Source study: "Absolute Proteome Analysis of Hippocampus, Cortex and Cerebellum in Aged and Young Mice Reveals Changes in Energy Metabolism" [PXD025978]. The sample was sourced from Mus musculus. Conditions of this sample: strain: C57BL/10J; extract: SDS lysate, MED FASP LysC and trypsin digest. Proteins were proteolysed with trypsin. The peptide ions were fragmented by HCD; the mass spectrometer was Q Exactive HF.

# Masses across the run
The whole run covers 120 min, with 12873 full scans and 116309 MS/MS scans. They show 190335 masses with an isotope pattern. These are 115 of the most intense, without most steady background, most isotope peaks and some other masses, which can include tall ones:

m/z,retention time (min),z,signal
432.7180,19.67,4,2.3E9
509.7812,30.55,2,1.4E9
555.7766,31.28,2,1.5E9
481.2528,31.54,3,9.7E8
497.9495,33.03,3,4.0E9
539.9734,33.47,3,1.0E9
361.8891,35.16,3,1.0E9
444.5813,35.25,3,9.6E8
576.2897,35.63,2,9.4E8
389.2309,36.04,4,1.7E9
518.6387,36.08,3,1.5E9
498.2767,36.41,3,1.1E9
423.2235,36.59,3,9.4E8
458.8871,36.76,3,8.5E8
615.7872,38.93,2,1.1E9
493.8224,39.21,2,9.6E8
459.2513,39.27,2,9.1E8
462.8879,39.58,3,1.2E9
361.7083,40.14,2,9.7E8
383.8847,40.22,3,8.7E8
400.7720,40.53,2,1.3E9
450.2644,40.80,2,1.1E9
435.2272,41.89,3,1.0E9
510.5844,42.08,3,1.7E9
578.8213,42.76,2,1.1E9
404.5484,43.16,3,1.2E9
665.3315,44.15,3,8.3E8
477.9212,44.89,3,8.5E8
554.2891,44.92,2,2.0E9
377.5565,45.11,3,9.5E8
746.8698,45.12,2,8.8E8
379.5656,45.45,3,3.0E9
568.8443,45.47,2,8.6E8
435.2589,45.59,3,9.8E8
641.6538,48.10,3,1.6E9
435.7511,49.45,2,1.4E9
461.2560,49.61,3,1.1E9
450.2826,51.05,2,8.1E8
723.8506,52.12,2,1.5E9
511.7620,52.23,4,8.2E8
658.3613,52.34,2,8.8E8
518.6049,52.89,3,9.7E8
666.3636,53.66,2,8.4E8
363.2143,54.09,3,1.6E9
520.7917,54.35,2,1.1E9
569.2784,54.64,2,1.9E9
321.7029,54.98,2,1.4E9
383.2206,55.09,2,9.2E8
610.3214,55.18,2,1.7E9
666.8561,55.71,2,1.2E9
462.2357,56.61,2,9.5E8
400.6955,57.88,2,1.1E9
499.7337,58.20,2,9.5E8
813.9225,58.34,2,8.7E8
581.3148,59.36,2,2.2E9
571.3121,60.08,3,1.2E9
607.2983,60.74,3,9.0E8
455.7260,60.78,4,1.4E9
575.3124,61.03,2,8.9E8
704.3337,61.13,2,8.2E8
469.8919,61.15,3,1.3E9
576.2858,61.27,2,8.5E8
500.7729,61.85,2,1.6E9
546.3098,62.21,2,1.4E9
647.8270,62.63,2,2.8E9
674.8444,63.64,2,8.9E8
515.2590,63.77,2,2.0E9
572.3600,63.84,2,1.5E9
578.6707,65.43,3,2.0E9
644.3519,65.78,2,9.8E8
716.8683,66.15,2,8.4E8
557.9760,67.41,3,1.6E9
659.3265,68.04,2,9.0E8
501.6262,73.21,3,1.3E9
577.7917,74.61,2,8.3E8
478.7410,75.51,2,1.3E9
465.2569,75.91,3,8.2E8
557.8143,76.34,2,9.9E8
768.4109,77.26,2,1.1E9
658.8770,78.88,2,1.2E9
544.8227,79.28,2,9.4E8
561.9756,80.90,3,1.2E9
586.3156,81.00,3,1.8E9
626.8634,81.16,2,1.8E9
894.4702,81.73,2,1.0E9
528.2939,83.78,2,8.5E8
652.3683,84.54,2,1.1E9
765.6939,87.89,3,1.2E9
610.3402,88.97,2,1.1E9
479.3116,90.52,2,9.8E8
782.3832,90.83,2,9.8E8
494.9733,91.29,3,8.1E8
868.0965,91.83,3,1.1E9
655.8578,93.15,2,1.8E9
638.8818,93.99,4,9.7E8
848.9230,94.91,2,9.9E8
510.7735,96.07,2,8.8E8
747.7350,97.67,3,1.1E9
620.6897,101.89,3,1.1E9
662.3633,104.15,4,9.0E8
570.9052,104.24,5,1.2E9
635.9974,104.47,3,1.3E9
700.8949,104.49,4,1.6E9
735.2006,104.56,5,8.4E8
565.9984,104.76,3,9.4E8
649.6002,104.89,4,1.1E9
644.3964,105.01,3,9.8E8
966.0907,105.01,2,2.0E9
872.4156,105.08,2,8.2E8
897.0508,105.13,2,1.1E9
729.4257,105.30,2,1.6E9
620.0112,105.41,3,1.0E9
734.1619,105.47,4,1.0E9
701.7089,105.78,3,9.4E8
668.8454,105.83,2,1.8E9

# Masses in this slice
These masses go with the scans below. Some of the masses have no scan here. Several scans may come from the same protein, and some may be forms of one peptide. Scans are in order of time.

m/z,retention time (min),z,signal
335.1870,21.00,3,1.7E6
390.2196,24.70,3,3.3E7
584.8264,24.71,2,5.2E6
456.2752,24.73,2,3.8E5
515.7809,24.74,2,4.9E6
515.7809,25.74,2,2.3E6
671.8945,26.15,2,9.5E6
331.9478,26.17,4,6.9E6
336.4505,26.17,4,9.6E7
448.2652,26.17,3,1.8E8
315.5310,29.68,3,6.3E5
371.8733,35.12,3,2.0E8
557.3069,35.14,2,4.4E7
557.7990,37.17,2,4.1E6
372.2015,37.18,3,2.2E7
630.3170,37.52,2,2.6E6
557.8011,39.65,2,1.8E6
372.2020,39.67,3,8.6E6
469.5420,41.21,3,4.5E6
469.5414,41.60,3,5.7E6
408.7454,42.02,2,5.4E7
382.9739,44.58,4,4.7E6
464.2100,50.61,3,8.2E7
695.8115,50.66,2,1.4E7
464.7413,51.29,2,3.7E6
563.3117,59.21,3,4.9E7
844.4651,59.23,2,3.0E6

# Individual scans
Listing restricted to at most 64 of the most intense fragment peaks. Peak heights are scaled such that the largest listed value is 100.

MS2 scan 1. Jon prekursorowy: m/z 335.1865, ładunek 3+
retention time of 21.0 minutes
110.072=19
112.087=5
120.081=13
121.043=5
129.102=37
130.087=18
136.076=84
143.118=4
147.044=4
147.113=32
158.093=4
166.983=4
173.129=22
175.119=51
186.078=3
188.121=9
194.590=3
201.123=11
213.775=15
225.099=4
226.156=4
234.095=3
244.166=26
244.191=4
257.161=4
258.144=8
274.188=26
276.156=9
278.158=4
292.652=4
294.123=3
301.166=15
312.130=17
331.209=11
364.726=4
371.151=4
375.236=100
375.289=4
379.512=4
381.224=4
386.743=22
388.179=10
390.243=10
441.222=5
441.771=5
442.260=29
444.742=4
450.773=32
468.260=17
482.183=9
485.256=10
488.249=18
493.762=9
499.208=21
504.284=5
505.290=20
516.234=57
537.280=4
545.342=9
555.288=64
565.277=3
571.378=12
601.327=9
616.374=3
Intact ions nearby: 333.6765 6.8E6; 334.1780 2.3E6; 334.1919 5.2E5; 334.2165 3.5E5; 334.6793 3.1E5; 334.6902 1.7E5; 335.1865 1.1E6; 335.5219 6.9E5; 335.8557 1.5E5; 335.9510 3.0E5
Peak labels: y3 at 375.24, b5 at 516.23, y1 at 175.12, y8++ at 450.77, y8-NH3++ at 442.26, y2 at 274.19, y7++ at 386.74, b5-NH3 at 499.21, b3 at 388.18, y3++ at 188.12, y5 at 545.34, y8-H2O++ at 441.77, R-NH3 immonium at 112.09, b3-NH3 at 371.15, y1-NH3 at 158.09, y2-NH3 at 257.16, y6 at 616.37, b3++ at 194.59, b3-NH3++ at 186.08
What it could be:
  CQRAGITVR (prob. 99%)

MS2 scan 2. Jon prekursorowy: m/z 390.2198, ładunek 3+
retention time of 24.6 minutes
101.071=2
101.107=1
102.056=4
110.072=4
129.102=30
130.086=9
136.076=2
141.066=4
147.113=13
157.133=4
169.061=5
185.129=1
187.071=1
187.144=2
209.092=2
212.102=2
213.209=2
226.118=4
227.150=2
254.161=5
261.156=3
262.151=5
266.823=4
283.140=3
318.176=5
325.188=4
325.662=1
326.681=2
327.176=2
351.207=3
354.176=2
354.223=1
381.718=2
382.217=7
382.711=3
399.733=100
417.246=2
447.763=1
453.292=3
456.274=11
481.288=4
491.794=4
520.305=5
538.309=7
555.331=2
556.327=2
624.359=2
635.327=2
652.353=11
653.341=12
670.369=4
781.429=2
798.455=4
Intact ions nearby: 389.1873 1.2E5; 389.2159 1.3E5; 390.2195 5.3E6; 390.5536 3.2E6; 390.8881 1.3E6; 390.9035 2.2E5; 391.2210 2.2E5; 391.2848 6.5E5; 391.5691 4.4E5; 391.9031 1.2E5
Peak labels: y7++ at 399.73, y1-H2O at 129.10, y1 at 147.11, int PRQVGN at 652.35, y8++ at 456.27, y1-NH3 at 130.09, int PRQ at 382.22, int PRQVG at 538.31, int PR at 254.16, y3 at 318.18, y10++ at 520.31, b2-H2O at 169.06, int AL-CO at 157.13, int PRQV at 481.29, a1 at 102.06, y7 at 798.46, y9++ at 491.79, y6++ at 351.21, y2 at 261.16, Q immonium at 101.07, y7-NH3 at 781.43, y4 at 417.25, int AL at 185.13, K immonium at 101.11, b2 at 187.07, y8-NH3++ at 447.76
What it could be:
  EGALPRQVGNK (prob. 99%)

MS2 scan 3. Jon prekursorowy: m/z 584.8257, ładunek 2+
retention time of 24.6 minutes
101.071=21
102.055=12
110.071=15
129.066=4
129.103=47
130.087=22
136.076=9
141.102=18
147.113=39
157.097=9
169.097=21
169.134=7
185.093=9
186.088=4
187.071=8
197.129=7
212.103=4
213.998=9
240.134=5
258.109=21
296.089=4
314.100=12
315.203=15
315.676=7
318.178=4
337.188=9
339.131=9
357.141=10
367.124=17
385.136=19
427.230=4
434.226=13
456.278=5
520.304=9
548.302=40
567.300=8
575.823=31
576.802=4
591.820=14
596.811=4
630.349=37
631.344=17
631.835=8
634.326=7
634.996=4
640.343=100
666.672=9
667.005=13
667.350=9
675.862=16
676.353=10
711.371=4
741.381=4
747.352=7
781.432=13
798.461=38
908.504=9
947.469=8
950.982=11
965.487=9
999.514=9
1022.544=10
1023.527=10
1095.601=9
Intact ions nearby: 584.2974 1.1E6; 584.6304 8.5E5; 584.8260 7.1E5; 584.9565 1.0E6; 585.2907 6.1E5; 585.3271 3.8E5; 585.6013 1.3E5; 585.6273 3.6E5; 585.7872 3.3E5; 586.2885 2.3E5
Same neutral mass as scan 2, at another charge and at about the same time. Shared peaks include that scan's b2, y1, y3, y7, y8++ and y10++.
Peak labels: y1-H2O at 129.10, y1 at 147.11, y7 at 798.46, p-H2O++ at 575.82, y1-NH3 at 130.09, Q immonium at 101.07, b3 at 258.11, y7-NH3 at 781.43, a1 at 102.06, b10 at 1022.54, y10++ at 520.30, b9 at 908.50, b2 at 187.07, y8++ at 456.28, y3 at 318.18
What it could be:
  EGALPRQVGNK (prob. 99%)

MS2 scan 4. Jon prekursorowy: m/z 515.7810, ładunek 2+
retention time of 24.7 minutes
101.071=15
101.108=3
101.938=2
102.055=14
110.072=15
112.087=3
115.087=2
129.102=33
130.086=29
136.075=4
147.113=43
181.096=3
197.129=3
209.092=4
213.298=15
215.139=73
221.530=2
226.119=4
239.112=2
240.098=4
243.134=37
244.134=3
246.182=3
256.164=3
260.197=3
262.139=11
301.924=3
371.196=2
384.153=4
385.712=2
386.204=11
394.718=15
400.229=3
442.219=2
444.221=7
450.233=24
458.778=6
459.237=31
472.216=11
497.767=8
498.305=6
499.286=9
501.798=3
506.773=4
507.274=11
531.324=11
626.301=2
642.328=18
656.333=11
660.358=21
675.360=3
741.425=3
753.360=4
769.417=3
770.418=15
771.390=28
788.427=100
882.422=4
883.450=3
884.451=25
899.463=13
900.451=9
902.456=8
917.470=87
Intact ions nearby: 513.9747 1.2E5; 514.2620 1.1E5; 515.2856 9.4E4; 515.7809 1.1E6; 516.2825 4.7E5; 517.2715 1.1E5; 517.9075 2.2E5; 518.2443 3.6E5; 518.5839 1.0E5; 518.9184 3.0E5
Peak labels: y6 at 788.43, y7 at 917.47, a2 at 215.14, y1 at 147.11, b2 at 243.13, y1-H2O at 129.10, y7++ at 459.24, y1-NH3 at 130.09, y6-NH3 at 771.39, b7 at 884.45, y7-H2O++ at 450.23, y5 at 660.36, y6-H2O at 770.42, Q immonium at 101.07, y6++ at 394.72, E immonium at 102.06, y7-H2O at 899.46, y2 at 262.14, p-NH3++ at 507.27, y4 at 531.32, b5 at 656.33, y6-NH3++ at 386.20, y7-NH3 at 900.45, p-H2O++ at 506.77, y2-H2O at 244.13, K immonium at 101.11, R-NH3 immonium at 112.09, b6 at 769.42, a6 at 741.43, y6-H2O++ at 385.71, b3 at 371.20
What it could be:
  IEQERIDK (prob. 50%)
  IEQERLDK (prob. 50%)

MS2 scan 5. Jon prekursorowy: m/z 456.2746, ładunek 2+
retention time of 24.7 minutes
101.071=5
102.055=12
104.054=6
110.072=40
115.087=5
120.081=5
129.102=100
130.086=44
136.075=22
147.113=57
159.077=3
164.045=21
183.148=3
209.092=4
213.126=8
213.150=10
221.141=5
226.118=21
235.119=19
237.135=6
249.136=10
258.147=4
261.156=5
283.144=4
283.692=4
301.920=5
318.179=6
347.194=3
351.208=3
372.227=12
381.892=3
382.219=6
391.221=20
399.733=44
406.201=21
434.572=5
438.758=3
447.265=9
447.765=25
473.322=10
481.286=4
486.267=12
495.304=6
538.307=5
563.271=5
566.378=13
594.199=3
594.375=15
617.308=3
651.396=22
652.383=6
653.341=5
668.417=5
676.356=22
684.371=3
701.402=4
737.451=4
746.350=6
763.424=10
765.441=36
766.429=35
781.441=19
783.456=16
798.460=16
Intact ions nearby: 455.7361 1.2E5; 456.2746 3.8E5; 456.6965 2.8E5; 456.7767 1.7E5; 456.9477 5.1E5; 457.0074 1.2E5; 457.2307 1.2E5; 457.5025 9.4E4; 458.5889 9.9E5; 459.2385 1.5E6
Compared with scan 3, this peptide measures about 257.10 Da lighter. The two peak together, so the shorter may have broken off the longer in the ion source. The peaks in common include scan 3's y1, y3 and y7. Shifted by that mass: scan 3's b9 to 651.40 (b6 here), b10 to 765.44 (b7 here).
Peak labels: y1-H2O at 129.10, y1 at 147.11, y7++ at 399.73, y1-NH3 at 130.09, b7 at 765.44, p-NH3++ at 447.77, b6 at 651.40, y7-NH3++ at 391.22, y7-NH3 at 781.44, y7 at 798.46, b5 at 594.38, a5 at 566.38, p-H2O++ at 447.27, b4 at 495.30, int PRQ at 382.22, y3 at 318.18, y2 at 261.16, Q immonium at 101.07, int PRQVG at 538.31, int PRQV at 481.29, y6 at 701.40, y6++ at 351.21, a2 at 183.15, y6-NH3 at 684.37
What it could be:
  LPRQVGNK (prob. 99%)

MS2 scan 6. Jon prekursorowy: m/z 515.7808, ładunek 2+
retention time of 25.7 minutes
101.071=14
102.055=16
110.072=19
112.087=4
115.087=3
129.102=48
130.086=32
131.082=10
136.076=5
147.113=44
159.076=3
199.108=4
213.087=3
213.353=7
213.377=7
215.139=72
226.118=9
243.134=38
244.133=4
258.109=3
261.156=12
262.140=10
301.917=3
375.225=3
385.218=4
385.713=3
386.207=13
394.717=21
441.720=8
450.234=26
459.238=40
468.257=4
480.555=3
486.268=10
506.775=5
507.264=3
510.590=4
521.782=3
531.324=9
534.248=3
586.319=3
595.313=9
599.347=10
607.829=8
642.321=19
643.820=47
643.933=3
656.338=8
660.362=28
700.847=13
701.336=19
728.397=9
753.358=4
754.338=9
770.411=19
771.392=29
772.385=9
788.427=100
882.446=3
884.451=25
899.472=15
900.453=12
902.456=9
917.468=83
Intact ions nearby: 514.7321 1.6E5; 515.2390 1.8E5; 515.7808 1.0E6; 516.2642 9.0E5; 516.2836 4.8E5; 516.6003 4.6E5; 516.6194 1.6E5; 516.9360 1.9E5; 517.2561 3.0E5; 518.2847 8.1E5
Peak labels: y6 at 788.43, y7 at 917.47, a2 at 215.14, y1-H2O at 129.10, y1 at 147.11, y7++ at 459.24, b2 at 243.13, y1-NH3 at 130.09, y5 at 660.36, y7-H2O++ at 450.23, b7 at 884.45, y6++ at 394.72, y6-H2O at 770.41, E immonium at 102.06, Q immonium at 101.07, y6-NH3++ at 386.21, y2 at 262.14, y4 at 531.32, b5 at 656.34, p-H2O++ at 506.78, y2-H2O at 244.13, b6++ at 385.22, R-NH3 immonium at 112.09, p-NH3++ at 507.26, int EQ at 258.11, y6-H2O++ at 385.71, y3 at 375.23
What it could be:
  IEQERIDK (prob. 50%)
  IEQERLDK (prob. 50%)

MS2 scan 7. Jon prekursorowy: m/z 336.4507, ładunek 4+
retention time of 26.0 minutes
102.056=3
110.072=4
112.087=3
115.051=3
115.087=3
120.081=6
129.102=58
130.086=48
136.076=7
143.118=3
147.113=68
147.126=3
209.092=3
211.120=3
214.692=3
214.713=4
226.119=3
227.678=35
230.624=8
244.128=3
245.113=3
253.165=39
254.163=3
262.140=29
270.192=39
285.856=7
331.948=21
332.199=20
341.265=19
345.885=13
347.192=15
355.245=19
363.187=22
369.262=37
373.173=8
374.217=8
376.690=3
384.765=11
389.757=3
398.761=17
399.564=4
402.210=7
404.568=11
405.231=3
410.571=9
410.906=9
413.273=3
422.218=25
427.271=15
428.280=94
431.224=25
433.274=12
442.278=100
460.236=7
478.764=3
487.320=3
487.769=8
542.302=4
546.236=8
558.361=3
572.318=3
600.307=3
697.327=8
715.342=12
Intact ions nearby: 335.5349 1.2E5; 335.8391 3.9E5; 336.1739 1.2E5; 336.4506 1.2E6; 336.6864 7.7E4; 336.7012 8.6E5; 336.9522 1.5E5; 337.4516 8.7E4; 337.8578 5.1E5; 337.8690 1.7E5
Peak labels: b8++ at 442.28, y1 at 147.11, y1-H2O at 129.10, y1-NH3 at 130.09, b2 at 270.19, b2-NH3 at 253.17, b3 at 369.26, y2 at 262.14, y8-H2O++ at 422.22, y8++ at 431.22, y3 at 363.19, p-H2O++++ at 331.95, p-H2O++++ M+1 at 332.20, b6++ at 355.25, a3 at 341.27, b7++ at 398.76, b8-H2O++ at 433.27, y11+++ M+1 at 410.91, y11+++ at 410.57, y4++ at 230.62, y9++ at 487.77, int SSPT at 373.17, int ARSS at 402.21, y4 at 460.24, b11+++ at 399.56, y2-H2O at 244.13, b7-H2O++ at 389.76, y2-NH3 at 245.11, y9-H2O++ at 478.76, R-NH3 immonium at 112.09
What it could be:
  LRVLARSSPTDK (prob. 99%)

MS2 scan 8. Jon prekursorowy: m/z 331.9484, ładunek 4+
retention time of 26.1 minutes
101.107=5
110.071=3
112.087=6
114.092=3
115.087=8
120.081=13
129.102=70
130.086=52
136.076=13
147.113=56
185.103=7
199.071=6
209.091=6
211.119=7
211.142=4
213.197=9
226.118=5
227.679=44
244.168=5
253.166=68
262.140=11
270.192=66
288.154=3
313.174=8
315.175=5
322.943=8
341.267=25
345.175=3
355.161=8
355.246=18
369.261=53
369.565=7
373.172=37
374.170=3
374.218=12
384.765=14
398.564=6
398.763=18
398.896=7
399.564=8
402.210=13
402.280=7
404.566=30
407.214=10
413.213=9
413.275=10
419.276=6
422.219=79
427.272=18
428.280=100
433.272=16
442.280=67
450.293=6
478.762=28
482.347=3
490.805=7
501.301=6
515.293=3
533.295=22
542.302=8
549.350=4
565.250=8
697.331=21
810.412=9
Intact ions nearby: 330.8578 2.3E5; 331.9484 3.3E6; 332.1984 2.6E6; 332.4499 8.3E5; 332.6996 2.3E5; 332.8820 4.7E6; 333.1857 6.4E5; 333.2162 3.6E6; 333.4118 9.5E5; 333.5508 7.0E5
Peak labels: y8++ at 422.22, y1-H2O at 129.10, b2-NH3 at 253.17, b8++ at 442.28, b2 at 270.19, y1 at 147.11, b3 at 369.26, y1-NH3 at 130.09, y11+++ at 404.57, y9++ at 478.76, a3 at 341.27, b6++ at 355.25, b7++ at 398.76, b8-H2O++ at 433.27, int ARSS at 402.21, y2 at 262.14, y8-H2O++ at 413.21, int SSPT(-18.01) at 355.16, b9++ at 490.81, R-NH3 immonium at 112.09, int T(-18.01)D at 199.07, int ARS at 315.18, K immonium at 101.11, y3 at 345.18, b4 at 482.35
What it could be:
  LRVLARSSPT(-18.01)DK (prob. 40%)
  LRVLARSSPTD(-18.01)K (prob. 40%)
  LRVLARSS(-18.01)PTDK (prob. 5%)

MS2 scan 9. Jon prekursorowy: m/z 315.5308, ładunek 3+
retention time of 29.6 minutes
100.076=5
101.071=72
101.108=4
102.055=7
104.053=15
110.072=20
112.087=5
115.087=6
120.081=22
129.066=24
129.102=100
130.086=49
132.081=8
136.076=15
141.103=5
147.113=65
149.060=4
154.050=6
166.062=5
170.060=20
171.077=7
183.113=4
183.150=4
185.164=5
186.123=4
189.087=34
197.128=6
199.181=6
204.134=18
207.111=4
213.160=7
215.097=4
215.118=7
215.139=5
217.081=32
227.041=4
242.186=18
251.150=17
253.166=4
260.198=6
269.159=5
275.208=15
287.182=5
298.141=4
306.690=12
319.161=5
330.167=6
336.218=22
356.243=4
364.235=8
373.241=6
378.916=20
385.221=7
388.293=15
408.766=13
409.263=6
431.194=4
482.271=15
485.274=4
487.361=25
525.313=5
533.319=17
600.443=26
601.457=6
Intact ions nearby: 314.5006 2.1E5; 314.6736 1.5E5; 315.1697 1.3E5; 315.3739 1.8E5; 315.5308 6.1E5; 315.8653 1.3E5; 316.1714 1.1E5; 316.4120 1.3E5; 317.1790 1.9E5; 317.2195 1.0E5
Peak labels: y1-H2O at 129.10, a2 at 101.07, y1 at 147.11, y1-NH3 at 130.09, y5 at 600.44, y4 at 487.36, b2 at 129.07, y3 at 388.29, y2 at 275.21, y7++ at 408.77, E immonium at 102.06, int SEI at 330.17, y6-H2O++ at 356.24, K immonium at 101.11
What it could be:
  GASEIVLKK (prob. 95%)

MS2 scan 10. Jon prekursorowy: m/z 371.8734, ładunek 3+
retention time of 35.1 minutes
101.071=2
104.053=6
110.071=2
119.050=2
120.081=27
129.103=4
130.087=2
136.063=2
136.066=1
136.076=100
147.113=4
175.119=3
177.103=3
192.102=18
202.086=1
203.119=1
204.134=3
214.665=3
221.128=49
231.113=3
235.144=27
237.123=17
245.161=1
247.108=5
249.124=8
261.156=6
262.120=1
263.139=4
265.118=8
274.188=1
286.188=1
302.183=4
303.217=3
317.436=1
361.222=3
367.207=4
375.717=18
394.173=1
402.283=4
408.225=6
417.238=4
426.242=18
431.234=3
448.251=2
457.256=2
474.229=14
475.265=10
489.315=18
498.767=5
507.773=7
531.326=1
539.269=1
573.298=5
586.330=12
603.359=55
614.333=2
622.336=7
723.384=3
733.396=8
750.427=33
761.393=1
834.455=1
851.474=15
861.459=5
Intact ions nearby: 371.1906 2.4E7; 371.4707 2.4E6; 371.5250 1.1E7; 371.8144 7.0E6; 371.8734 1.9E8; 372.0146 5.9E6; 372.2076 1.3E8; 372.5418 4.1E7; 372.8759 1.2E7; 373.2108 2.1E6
Peak labels: Y immonium at 136.08, y5 at 603.36, int TF-CO at 221.13, y6 at 750.43, a2 at 235.14, F immonium at 120.08, y4 at 489.32, y7++ at 426.24, y6++ at 375.72, int YT-CO at 237.12, y7 at 851.47, y5-NH3 at 586.33, int YT at 265.12, int TF at 249.12, y6-NH3 at 733.40, y8++ at 507.77, y8-H2O++ at 498.77, int YT-H2O at 247.11, y1-H2O at 129.10, y1 at 147.11, y6-NH3++ at 367.21, b2 at 263.14, y5++ at 302.18, y3 at 402.28, y7-H2O++ at 417.24, int TF-H2O at 231.11, y2 at 303.22, y1-NH3 at 130.09, y7-NH3 at 834.46, int FN at 262.12, y2-NH3 at 286.19, y4++ at 245.16
What it could be:
  VYTFNSVRK (prob. 99%)

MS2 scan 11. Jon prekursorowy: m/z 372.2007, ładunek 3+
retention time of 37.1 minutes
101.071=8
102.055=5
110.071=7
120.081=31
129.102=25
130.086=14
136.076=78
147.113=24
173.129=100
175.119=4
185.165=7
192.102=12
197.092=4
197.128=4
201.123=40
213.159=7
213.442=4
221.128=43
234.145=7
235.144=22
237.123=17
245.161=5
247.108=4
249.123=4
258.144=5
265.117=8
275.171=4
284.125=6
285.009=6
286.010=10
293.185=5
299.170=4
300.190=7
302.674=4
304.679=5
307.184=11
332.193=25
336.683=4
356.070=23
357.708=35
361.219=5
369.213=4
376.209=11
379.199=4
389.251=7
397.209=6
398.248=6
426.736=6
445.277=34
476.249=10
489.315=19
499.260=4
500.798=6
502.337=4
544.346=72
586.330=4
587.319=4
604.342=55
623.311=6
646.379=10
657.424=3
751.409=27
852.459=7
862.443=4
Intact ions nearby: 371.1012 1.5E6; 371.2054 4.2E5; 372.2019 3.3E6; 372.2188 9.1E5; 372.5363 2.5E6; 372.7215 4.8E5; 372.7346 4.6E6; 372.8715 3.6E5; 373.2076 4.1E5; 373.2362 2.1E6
Compared with scan 10, the neutral mass is about 0.98 Da heavier. Shared peaks include scan 10's y1, y4 and y4++. Shifted by that mass, divided by the ion's charge: scan 10's y5 to 604.34, y5++ to 302.67, y6 to 751.41, y6++ to 376.21, y7 to 852.46.
Peak labels: Y immonium at 136.08, y5 at 604.34, F immonium at 120.08, y6 at 751.41, y1-H2O at 129.10, y1 at 147.11, a2 at 235.14, y4 at 489.32, y1-NH3 at 130.09, y6++ at 376.21, y7 at 852.46, y7++ at 426.74, y4++ at 245.16, y5-H2O at 586.33, y5++ at 302.67, y5-NH3 at 587.32, y8-H2O++ at 499.26
What it could be:
  VYTFN(+0.98)SVRK (prob. 99%)

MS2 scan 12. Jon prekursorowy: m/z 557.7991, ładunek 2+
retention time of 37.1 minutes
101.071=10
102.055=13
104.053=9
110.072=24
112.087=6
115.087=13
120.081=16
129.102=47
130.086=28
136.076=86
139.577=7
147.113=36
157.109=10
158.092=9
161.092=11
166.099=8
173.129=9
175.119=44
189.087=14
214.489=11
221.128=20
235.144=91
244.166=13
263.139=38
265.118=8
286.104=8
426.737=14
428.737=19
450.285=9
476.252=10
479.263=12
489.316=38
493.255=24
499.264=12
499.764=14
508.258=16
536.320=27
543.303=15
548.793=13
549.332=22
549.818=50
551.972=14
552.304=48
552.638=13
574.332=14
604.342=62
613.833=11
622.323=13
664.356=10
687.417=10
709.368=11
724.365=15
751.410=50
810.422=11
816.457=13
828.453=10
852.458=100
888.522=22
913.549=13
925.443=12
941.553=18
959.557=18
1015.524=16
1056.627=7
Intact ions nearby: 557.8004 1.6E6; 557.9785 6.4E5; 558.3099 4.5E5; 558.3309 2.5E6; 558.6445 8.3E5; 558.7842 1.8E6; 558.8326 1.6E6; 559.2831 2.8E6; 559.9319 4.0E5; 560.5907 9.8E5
The same neutral mass as scan 11, in a different charge state and at about the same time. Recurring here: scan 11's y1, y4, y5, y6, y7 and y7++.
Peak labels: y7 at 852.46, a2 at 235.14, Y immonium at 136.08, y5 at 604.34, y6 at 751.41, y1-H2O at 129.10, b2 at 263.14, y4 at 489.32, y1 at 147.11, y1-NH3 at 130.09, F immonium at 120.08, y8 at 1015.52, y8-H2O++ M+1 at 499.76, y7++ at 426.74, p-H2O++ at 548.79, y8-H2O++ at 499.26, int YT at 265.12, R-NH3 immonium at 112.09
What it could be:
  VYTFN(+0.98)SVRK (prob. 99%)

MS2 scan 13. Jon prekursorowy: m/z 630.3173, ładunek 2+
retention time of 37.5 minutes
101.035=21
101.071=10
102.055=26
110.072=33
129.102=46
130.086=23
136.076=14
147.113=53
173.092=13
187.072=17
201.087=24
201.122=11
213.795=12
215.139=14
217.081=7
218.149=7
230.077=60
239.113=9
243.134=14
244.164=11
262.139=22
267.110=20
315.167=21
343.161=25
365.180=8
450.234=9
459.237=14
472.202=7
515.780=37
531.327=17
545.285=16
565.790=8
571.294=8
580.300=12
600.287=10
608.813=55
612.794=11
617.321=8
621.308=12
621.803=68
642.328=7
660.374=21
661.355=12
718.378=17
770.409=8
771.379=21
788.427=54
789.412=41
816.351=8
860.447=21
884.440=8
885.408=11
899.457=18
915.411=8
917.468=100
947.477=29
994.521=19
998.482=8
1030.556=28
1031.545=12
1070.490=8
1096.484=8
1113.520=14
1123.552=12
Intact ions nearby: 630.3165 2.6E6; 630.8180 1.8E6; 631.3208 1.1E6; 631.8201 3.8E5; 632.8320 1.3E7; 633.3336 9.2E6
Peak labels: y7 at 917.47, p-NH3++ at 621.80, b2 at 230.08, y6 at 788.43, y1 at 147.11, y1-H2O at 129.10, y8++ at 515.78, y8 at 1030.56, E immonium at 102.06, b3 at 343.16, y1-NH3 at 130.09, y2 at 262.14, a3 at 315.17, b1 at 101.04, y5 at 660.37, y7-H2O at 899.46, y4 at 531.33, b9 at 1113.52, y7++ at 459.24, int EI at 243.13, int EI-CO at 215.14, p-H2O++ at 621.31, y9++ at 580.30, b7 at 885.41, Q immonium at 101.07, y7-H2O++ at 450.23, b8 at 998.48, y9-H2O++ at 571.29, b9-NH3 at 1096.48, y6-H2O at 770.41, b4 at 472.20
What it could be:
  (+43.01)-GEIEQERIDK (prob. 45%)
  (+43.01)-GEIEQERLDK (prob. 45%)

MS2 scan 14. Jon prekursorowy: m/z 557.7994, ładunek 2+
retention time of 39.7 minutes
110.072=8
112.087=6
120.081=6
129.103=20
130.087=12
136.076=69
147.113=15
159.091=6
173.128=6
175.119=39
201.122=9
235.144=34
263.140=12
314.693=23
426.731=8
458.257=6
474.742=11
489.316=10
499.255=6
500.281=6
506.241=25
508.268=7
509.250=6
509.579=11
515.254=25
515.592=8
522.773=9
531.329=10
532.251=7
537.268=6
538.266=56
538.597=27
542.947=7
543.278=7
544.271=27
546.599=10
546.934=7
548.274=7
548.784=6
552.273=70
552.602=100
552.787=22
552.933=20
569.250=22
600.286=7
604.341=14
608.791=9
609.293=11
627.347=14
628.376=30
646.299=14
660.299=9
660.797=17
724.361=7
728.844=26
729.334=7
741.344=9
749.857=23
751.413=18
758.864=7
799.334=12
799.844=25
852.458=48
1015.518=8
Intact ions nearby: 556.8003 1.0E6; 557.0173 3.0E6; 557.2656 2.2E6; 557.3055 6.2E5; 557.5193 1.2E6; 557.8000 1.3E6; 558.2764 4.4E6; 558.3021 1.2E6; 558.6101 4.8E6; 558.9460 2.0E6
The same precursor as scan 12, but 3 min later. Shared peaks include that scan's b2, y1, y4, y5, y6, y7, y7++ and y8.
Peak labels: Y immonium at 136.08, y7 at 852.46, a2 at 235.14, y1-H2O at 129.10, y6 at 751.41, y1 at 147.11, y5 at 604.34, b2 at 263.14, y1-NH3 at 130.09, y4 at 489.32, y8 at 1015.52, y7++ at 426.73, y8++ at 508.27, y8-H2O++ at 499.26, F immonium at 120.08, R-NH3 immonium at 112.09, p-H2O++ at 548.78
What it could be:
  VYTFN(+0.98)SVRK (prob. 99%)

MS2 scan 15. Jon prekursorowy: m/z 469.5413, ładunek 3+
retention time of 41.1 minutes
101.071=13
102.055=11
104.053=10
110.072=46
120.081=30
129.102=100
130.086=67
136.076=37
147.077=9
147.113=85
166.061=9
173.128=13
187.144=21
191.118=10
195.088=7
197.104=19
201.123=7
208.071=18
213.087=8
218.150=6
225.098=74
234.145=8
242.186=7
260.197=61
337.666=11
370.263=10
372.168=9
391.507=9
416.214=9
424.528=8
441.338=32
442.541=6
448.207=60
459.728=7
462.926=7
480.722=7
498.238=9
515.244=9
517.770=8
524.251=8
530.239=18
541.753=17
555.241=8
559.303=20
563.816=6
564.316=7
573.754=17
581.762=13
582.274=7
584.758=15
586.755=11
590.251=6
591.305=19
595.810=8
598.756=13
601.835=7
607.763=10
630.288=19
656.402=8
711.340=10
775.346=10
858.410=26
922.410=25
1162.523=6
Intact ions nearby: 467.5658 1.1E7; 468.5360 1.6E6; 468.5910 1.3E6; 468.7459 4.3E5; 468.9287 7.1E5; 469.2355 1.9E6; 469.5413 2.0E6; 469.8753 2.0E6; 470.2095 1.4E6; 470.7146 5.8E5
Peak labels: y1-H2O at 129.10, y1 at 147.11, y1-NH3 at 130.09, p-CH4SO+++ at 448.21, Y immonium at 136.08, F immonium at 120.08, y10++ at 630.29, y9++ at 581.76, E immonium at 102.06, M immonium at 104.05, y6++ at 416.21, y8-H2O++ at 515.24, y2 at 234.15, y8++ at 524.25, y7++ at 459.73, y9 at 1162.52
What it could be:
  M(+15.99)PDESFRMYSK (prob. 99%)

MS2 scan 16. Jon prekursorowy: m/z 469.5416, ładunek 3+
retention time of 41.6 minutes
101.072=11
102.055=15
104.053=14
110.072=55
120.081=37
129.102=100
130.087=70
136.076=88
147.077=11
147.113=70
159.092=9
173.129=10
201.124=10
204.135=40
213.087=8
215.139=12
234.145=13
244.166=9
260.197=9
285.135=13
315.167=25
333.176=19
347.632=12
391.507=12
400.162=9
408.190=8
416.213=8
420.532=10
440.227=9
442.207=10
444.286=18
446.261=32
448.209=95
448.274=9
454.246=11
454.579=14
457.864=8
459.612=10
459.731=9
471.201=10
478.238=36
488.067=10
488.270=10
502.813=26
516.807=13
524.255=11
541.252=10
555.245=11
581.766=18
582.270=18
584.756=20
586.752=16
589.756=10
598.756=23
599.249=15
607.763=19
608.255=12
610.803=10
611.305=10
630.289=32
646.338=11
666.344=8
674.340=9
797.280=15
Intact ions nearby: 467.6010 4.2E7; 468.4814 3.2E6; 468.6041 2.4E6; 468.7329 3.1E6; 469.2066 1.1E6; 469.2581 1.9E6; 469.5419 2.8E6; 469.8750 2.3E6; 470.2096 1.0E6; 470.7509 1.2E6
The same precursor as scan 15. Recurring here: that scan's y1, y2, y6++, y7++, y8++, y9++ and y10++.
Peak labels: y1-H2O at 129.10, p-CH4SO+++ at 448.21, Y immonium at 136.08, y1 at 147.11, y1-NH3 at 130.09, F immonium at 120.08, y10++ at 630.29, y9++ M+1 at 582.27, y9++ at 581.77, E immonium at 102.06, M immonium at 104.05, y2 at 234.15, y8++ at 524.26, y10+++ at 420.53, y7++ at 459.73, y6++ at 416.21, y5-H2O at 666.34
What it could be:
  M(+15.99)PDESFRMYSK (prob. 99%)

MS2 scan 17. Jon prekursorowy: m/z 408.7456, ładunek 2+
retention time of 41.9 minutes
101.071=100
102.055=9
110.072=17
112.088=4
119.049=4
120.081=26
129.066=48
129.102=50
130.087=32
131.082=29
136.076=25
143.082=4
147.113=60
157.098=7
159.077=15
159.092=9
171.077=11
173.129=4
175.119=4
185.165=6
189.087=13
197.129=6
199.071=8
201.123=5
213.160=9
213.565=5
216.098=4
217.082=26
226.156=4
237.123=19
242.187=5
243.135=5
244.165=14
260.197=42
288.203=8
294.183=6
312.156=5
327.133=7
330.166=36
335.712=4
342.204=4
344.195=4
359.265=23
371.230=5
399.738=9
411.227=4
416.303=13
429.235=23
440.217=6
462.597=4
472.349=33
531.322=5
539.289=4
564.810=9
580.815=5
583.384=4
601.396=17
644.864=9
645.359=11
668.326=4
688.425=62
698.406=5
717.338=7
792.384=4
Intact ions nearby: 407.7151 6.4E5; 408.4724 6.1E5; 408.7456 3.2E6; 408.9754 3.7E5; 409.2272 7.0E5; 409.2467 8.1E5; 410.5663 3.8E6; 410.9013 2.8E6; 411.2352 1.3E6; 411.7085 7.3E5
Against scan 9, the neutral mass is about 128.09 Da lighter. Shared peaks include scan 9's b2 and y1. Moved by the same mass: scan 9's y3 to 260.20 (y2 here), y4 to 359.27 (y3 here), y5 to 472.35 (y4 here).
Peak labels: a2 at 101.07, y6 at 688.43, y1 at 147.11, y1-H2O at 129.10, b2 at 129.07, y2 at 260.20, int SEI at 330.17, y4 at 472.35, y1-NH3 at 130.09, int AS-CO at 131.08, int SE at 217.08, int SEIV at 429.24, y3 at 359.27, y5 at 601.40, int AS at 159.08, int SE-CO at 189.09, E immonium at 102.06, int IV at 213.16, p-H2O++ at 399.74, int SE-H2O at 199.07, b4-H2O at 327.13, b5-H2O at 440.22, int IV-CO at 185.17, y2-H2O at 242.19, int SEI-H2O at 312.16, y7-H2O++ at 371.23, int EI at 243.14, y6-H2O++ at 335.71, b3 at 216.10, int EIV at 342.20, y5-H2O at 583.38
What it could be:
  GASEIVLK (prob. 99%)

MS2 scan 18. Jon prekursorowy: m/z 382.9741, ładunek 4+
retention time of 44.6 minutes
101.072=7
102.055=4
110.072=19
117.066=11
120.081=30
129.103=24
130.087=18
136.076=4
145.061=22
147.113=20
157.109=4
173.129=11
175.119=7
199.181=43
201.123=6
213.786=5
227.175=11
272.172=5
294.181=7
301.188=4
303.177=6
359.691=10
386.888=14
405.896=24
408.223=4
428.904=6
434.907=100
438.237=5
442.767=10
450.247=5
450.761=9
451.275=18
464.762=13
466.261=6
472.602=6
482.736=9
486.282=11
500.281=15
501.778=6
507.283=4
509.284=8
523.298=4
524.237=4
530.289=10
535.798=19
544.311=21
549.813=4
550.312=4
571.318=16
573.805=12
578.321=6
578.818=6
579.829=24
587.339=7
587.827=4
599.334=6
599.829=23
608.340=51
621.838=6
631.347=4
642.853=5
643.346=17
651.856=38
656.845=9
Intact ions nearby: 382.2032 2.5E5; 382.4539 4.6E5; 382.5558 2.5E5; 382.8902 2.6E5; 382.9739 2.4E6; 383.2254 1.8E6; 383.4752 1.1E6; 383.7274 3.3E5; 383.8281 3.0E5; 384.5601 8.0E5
Peak labels: y12+++ at 434.91, y11++ at 608.34, a2 at 199.18, y12++ at 651.86, F immonium at 120.08, y11+++ at 405.90, y10++ at 579.83, y11-NH3++ at 599.83, int SG at 145.06, y9++ at 544.31, y9-NH3++ at 535.80, y7++ at 451.28, y12-NH3++ at 643.35, y10-NH3++ at 571.32, y10+++ at 386.89, int SG-CO at 117.07, b2 at 227.18, int LS-CO at 173.13, y7-NH3++ at 442.77, y1 at 175.12, int LS at 201.12, y11-H2O++ at 599.33, y13+++ at 472.60, y2 at 272.17, y12-H2O++ at 642.85, y7+++ at 301.19, E immonium at 102.06, y1-H2O at 157.11, y8-NH3++ at 507.28
What it could be:
  ILSGAGEARVFRPR (prob. 99%)

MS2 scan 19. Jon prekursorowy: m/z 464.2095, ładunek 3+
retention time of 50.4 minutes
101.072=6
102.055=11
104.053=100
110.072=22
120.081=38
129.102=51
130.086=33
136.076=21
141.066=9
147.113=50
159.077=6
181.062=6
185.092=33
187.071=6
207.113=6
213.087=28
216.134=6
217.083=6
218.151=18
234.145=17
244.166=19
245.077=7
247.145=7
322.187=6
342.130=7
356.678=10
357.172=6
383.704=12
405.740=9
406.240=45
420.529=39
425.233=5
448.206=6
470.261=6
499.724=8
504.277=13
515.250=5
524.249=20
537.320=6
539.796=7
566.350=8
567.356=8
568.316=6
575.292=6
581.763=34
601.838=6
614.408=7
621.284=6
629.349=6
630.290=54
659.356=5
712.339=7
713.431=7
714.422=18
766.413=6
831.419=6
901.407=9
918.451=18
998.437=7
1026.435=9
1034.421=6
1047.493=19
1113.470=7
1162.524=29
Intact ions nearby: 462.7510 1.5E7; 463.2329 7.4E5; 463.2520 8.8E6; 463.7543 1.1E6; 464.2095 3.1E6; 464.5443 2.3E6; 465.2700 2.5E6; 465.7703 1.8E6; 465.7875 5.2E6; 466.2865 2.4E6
Compared with scan 15, the neutral mass is about 16.00 Da lighter. The peaks in common include that scan's y1, y2, y8++, y9, y9++ and y10++.
Peak labels: M immonium at 104.05, y10++ at 630.29, y1-H2O at 129.10, y1 at 147.11, y10+++ at 420.53, F immonium at 120.08, y9++ at 581.76, int PD-CO at 185.09, y1-NH3 at 130.09, y9 at 1162.52, int PD at 213.09, Y immonium at 136.08, y8++ at 524.25, y8 at 1047.49, y7 at 918.45, y2 at 234.15, E immonium at 102.06, int DE at 245.08, int PDE at 342.13, y2-H2O at 216.13, y6 at 831.42, y10-H2O++ at 621.28, int ES at 217.08, y8-H2O++ at 515.25
What it could be:
  MPDESFRMYSK (prob. 99%)

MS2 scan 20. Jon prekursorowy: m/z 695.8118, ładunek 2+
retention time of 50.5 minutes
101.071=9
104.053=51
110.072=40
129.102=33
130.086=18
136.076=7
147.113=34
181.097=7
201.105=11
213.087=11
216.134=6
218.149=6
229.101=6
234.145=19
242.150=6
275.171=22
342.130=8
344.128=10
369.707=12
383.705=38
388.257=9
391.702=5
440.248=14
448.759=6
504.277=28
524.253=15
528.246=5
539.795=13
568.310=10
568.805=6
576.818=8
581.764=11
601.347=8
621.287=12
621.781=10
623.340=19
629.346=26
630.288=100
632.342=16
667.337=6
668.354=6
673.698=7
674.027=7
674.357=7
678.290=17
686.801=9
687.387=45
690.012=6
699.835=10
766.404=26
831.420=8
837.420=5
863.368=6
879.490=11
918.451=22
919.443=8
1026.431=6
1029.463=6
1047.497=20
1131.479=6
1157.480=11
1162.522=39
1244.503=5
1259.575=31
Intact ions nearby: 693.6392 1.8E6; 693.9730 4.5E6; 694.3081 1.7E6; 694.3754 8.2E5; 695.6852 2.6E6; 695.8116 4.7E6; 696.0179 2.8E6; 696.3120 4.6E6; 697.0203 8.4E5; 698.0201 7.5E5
Same neutral mass as scan 19, at another charge and at about the same time. Shared peaks include that scan's y2, y6, y7, y8, y8++, y9, y9++ and y10++.
Peak labels: y10++ at 630.29, M immonium at 104.05, y9 at 1162.52, y1 at 147.11, y1-H2O at 129.10, y10 at 1259.58, y7 at 918.45, y8 at 1047.50, y2 at 234.15, y1-NH3 at 130.09, y8++ at 524.25, y10-H2O++ at 621.29, int PD at 213.09, y9++ at 581.76, b9 at 1157.48, a2 at 201.11, b3 at 344.13, y10-NH3++ at 621.78, p-H2O++ at 686.80, int PDE at 342.13, y6 at 831.42, Y immonium at 136.08, b7 at 863.37, b2 at 229.10, y2-H2O at 216.13, b10 at 1244.50, y4 at 528.25
What it could be:
  MPDESFRMYSK (prob. 99%)

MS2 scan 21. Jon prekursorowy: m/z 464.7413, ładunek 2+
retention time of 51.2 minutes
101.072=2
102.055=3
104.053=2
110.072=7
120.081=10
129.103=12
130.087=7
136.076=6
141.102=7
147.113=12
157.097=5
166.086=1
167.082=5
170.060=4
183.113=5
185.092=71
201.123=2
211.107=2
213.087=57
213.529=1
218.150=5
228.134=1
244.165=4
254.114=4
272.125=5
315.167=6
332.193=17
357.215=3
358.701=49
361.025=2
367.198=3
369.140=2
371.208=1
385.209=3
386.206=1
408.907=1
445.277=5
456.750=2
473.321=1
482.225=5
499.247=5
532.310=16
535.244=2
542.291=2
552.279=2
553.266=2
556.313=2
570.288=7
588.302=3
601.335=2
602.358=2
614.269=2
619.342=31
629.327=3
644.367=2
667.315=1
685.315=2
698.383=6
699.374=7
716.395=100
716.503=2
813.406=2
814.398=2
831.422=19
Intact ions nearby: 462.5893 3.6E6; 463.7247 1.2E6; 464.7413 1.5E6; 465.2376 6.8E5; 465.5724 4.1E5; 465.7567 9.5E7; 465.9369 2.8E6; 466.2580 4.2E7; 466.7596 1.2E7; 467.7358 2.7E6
Peak labels: y7 at 716.40, a2 at 185.09, b2 at 213.09, y7++ at 358.70, y6 at 619.34, y8 at 831.42, y3 at 332.19, y5 at 532.31, y1-H2O at 129.10, y1 at 147.11, y1-NH3 at 130.09, int PSSINA at 570.29, y7-NH3 at 699.37, y3-NH3 at 315.17, y7-H2O at 698.38, y2 at 218.15, y4 at 445.28, int PSS at 272.13, int PSS-H2O at 254.11, int PSSI at 385.21, y6-H2O at 601.34, y2-NH3 at 201.12, y8-NH3 at 814.40, y8-H2O at 813.41, int IN at 228.13, int SINA at 386.21
What it could be:
  PDPSSINAK (prob. 99%)

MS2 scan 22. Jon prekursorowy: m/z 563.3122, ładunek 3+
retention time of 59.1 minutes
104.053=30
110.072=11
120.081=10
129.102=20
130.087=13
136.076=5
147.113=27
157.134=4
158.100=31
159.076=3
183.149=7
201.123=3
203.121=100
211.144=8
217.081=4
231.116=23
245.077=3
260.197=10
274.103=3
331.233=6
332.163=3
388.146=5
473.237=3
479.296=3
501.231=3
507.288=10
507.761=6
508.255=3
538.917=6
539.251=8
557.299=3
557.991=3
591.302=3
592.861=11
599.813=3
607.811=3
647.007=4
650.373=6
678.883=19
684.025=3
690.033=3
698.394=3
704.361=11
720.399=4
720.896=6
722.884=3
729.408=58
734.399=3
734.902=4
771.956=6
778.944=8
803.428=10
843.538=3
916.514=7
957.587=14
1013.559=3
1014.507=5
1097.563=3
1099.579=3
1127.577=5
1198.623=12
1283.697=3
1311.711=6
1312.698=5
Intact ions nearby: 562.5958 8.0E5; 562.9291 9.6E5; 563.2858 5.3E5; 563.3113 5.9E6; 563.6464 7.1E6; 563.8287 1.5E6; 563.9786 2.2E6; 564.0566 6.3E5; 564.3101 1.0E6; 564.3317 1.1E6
Peak labels: a2 at 203.12, y14++ at 729.41, M immonium at 104.05, y1 at 147.11, b2 at 231.12, y1-H2O at 129.10, y13++ at 678.88, y9 at 957.59, y1-NH3 at 130.09, y11++ at 592.86, y2 at 260.20, y15++ at 778.94, y14-NH3++ at 720.90, y12++ at 650.37, y3 at 331.23, int TGDN at 388.15, y14-H2O++ at 720.40, y8 at 843.54, int VT at 201.12, int TG at 159.08, int TGD at 274.10, y9++ at 479.30, b3 at 332.16
What it could be:
  MVTGDNINTARAIAIK (prob. 99%)

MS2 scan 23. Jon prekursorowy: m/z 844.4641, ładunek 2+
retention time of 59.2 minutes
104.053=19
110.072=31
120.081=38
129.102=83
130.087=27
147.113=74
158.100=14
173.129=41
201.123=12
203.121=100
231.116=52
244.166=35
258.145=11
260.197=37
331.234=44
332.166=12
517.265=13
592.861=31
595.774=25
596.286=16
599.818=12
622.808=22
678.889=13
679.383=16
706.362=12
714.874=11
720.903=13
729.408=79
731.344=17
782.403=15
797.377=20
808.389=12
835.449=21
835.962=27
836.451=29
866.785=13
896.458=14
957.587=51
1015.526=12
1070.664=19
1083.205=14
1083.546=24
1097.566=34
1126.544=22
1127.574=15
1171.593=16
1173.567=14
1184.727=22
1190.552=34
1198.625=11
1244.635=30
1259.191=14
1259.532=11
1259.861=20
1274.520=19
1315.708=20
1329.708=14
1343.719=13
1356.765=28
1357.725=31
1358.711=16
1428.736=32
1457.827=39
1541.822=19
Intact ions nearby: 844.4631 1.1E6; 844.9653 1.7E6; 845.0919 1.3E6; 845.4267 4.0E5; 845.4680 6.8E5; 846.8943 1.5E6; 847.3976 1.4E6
The same neutral mass as scan 22, at another charge and at about the same time. Shared peaks include that scan's b3, y1, y2, y3, y9, y11++, y13++ and y14++.
Peak labels: a2 at 203.12, y1-H2O at 129.10, y14++ at 729.41, y1 at 147.11, b2 at 231.12, y9 at 957.59, y3 at 331.23, int VT-CO at 173.13, y14 at 1457.83, y2 at 260.20, b14 at 1428.74, y11++ at 592.86, y13 at 1356.77, p-NH3++ at 835.96, y1-NH3 at 130.09, b12++ at 622.81, y11 at 1184.73, p-H2O++ at 835.45, b15 at 1541.82, M immonium at 104.05, y10 at 1070.66, b7 at 731.34, b11 at 1173.57, y13++ at 678.89, y14-NH3++ at 720.90, int VT at 201.12, b3 at 332.17, b14-NH3++ at 706.36, b14++ at 714.87, int VTG at 258.15
What it could be:
  MVTGDNINTARAIAIK (prob. 99%)

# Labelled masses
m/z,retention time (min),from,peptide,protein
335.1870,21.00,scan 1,CQRAGITVR,Atp2b2 (or a close relative)
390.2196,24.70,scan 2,EGALPRQVGNK,Atp2b2
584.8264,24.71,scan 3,EGALPRQVGNK,Atp2b2
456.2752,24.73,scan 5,LPRQVGNK,Atp2b2 (or a close relative)
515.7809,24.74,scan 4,IEQERIDK (I or L uncertain),Atp2b2 (or a close relative)
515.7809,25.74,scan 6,IEQERIDK (I or L uncertain),Atp2b2 (or a close relative)
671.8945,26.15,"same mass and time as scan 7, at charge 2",LRVLARSSPTDK,Atp2b2 (or a close relative)
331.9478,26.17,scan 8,LRVLARSSPT(-18.01)DK (site uncertain),Atp2b2 (or a close relative)
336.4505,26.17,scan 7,LRVLARSSPTDK,Atp2b2 (or a close relative)
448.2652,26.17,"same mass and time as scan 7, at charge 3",LRVLARSSPTDK,Atp2b2 (or a close relative)
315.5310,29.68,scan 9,GASEIVLKK,Atp2b2
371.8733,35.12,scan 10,VYTFNSVRK,Atp2b2 (or a close relative)
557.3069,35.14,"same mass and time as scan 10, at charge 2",VYTFNSVRK,Atp2b2 (or a close relative)
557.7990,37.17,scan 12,VYTFN(+0.98)SVRK,Atp2b2 (or a close relative)
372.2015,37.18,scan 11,VYTFN(+0.98)SVRK,Atp2b2 (or a close relative)
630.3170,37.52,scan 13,(+43.01)-GEIEQERIDK (I or L uncertain),Atp2b2 (or a close relative)
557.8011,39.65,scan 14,VYTFN(+0.98)SVRK,Atp2b2 (or a close relative)
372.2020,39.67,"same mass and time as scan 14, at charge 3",VYTFN(+0.98)SVRK,Atp2b2 (or a close relative)
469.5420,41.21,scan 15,M(+15.99)PDESFRMYSK,Atp2b2
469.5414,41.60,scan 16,M(+15.99)PDESFRMYSK,Atp2b2
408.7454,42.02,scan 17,GASEIVLK,Atp2b2
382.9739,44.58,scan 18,ILSGAGEARVFRPR,Atp2b2
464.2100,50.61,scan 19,MPDESFRMYSK,Atp2b2
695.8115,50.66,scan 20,MPDESFRMYSK,Atp2b2
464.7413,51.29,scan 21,PDPSSINAK,Atp2b2
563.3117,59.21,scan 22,MVTGDNINTARAIAIK,Atp2b2
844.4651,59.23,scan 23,MVTGDNINTARAIAIK,Atp2b2

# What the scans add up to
- Scans 1, 2, 3, 4, 5, 6, 7, 8, 9, 10, 11, 12, 13, 14, 15, 16, 17, 18, 19, 20, 21, 22 and 23: 13 peptides of Plasma membrane calcium-transporting ATPase 2 (Atp2b2, Q9R0K7). These scans cover residues 480-488, 513-523, 554-562, 570-589, 593-606, 675-699, 726-735 and 740-751 of its 1198 residues. 6 of the peptides could also come from a close relative.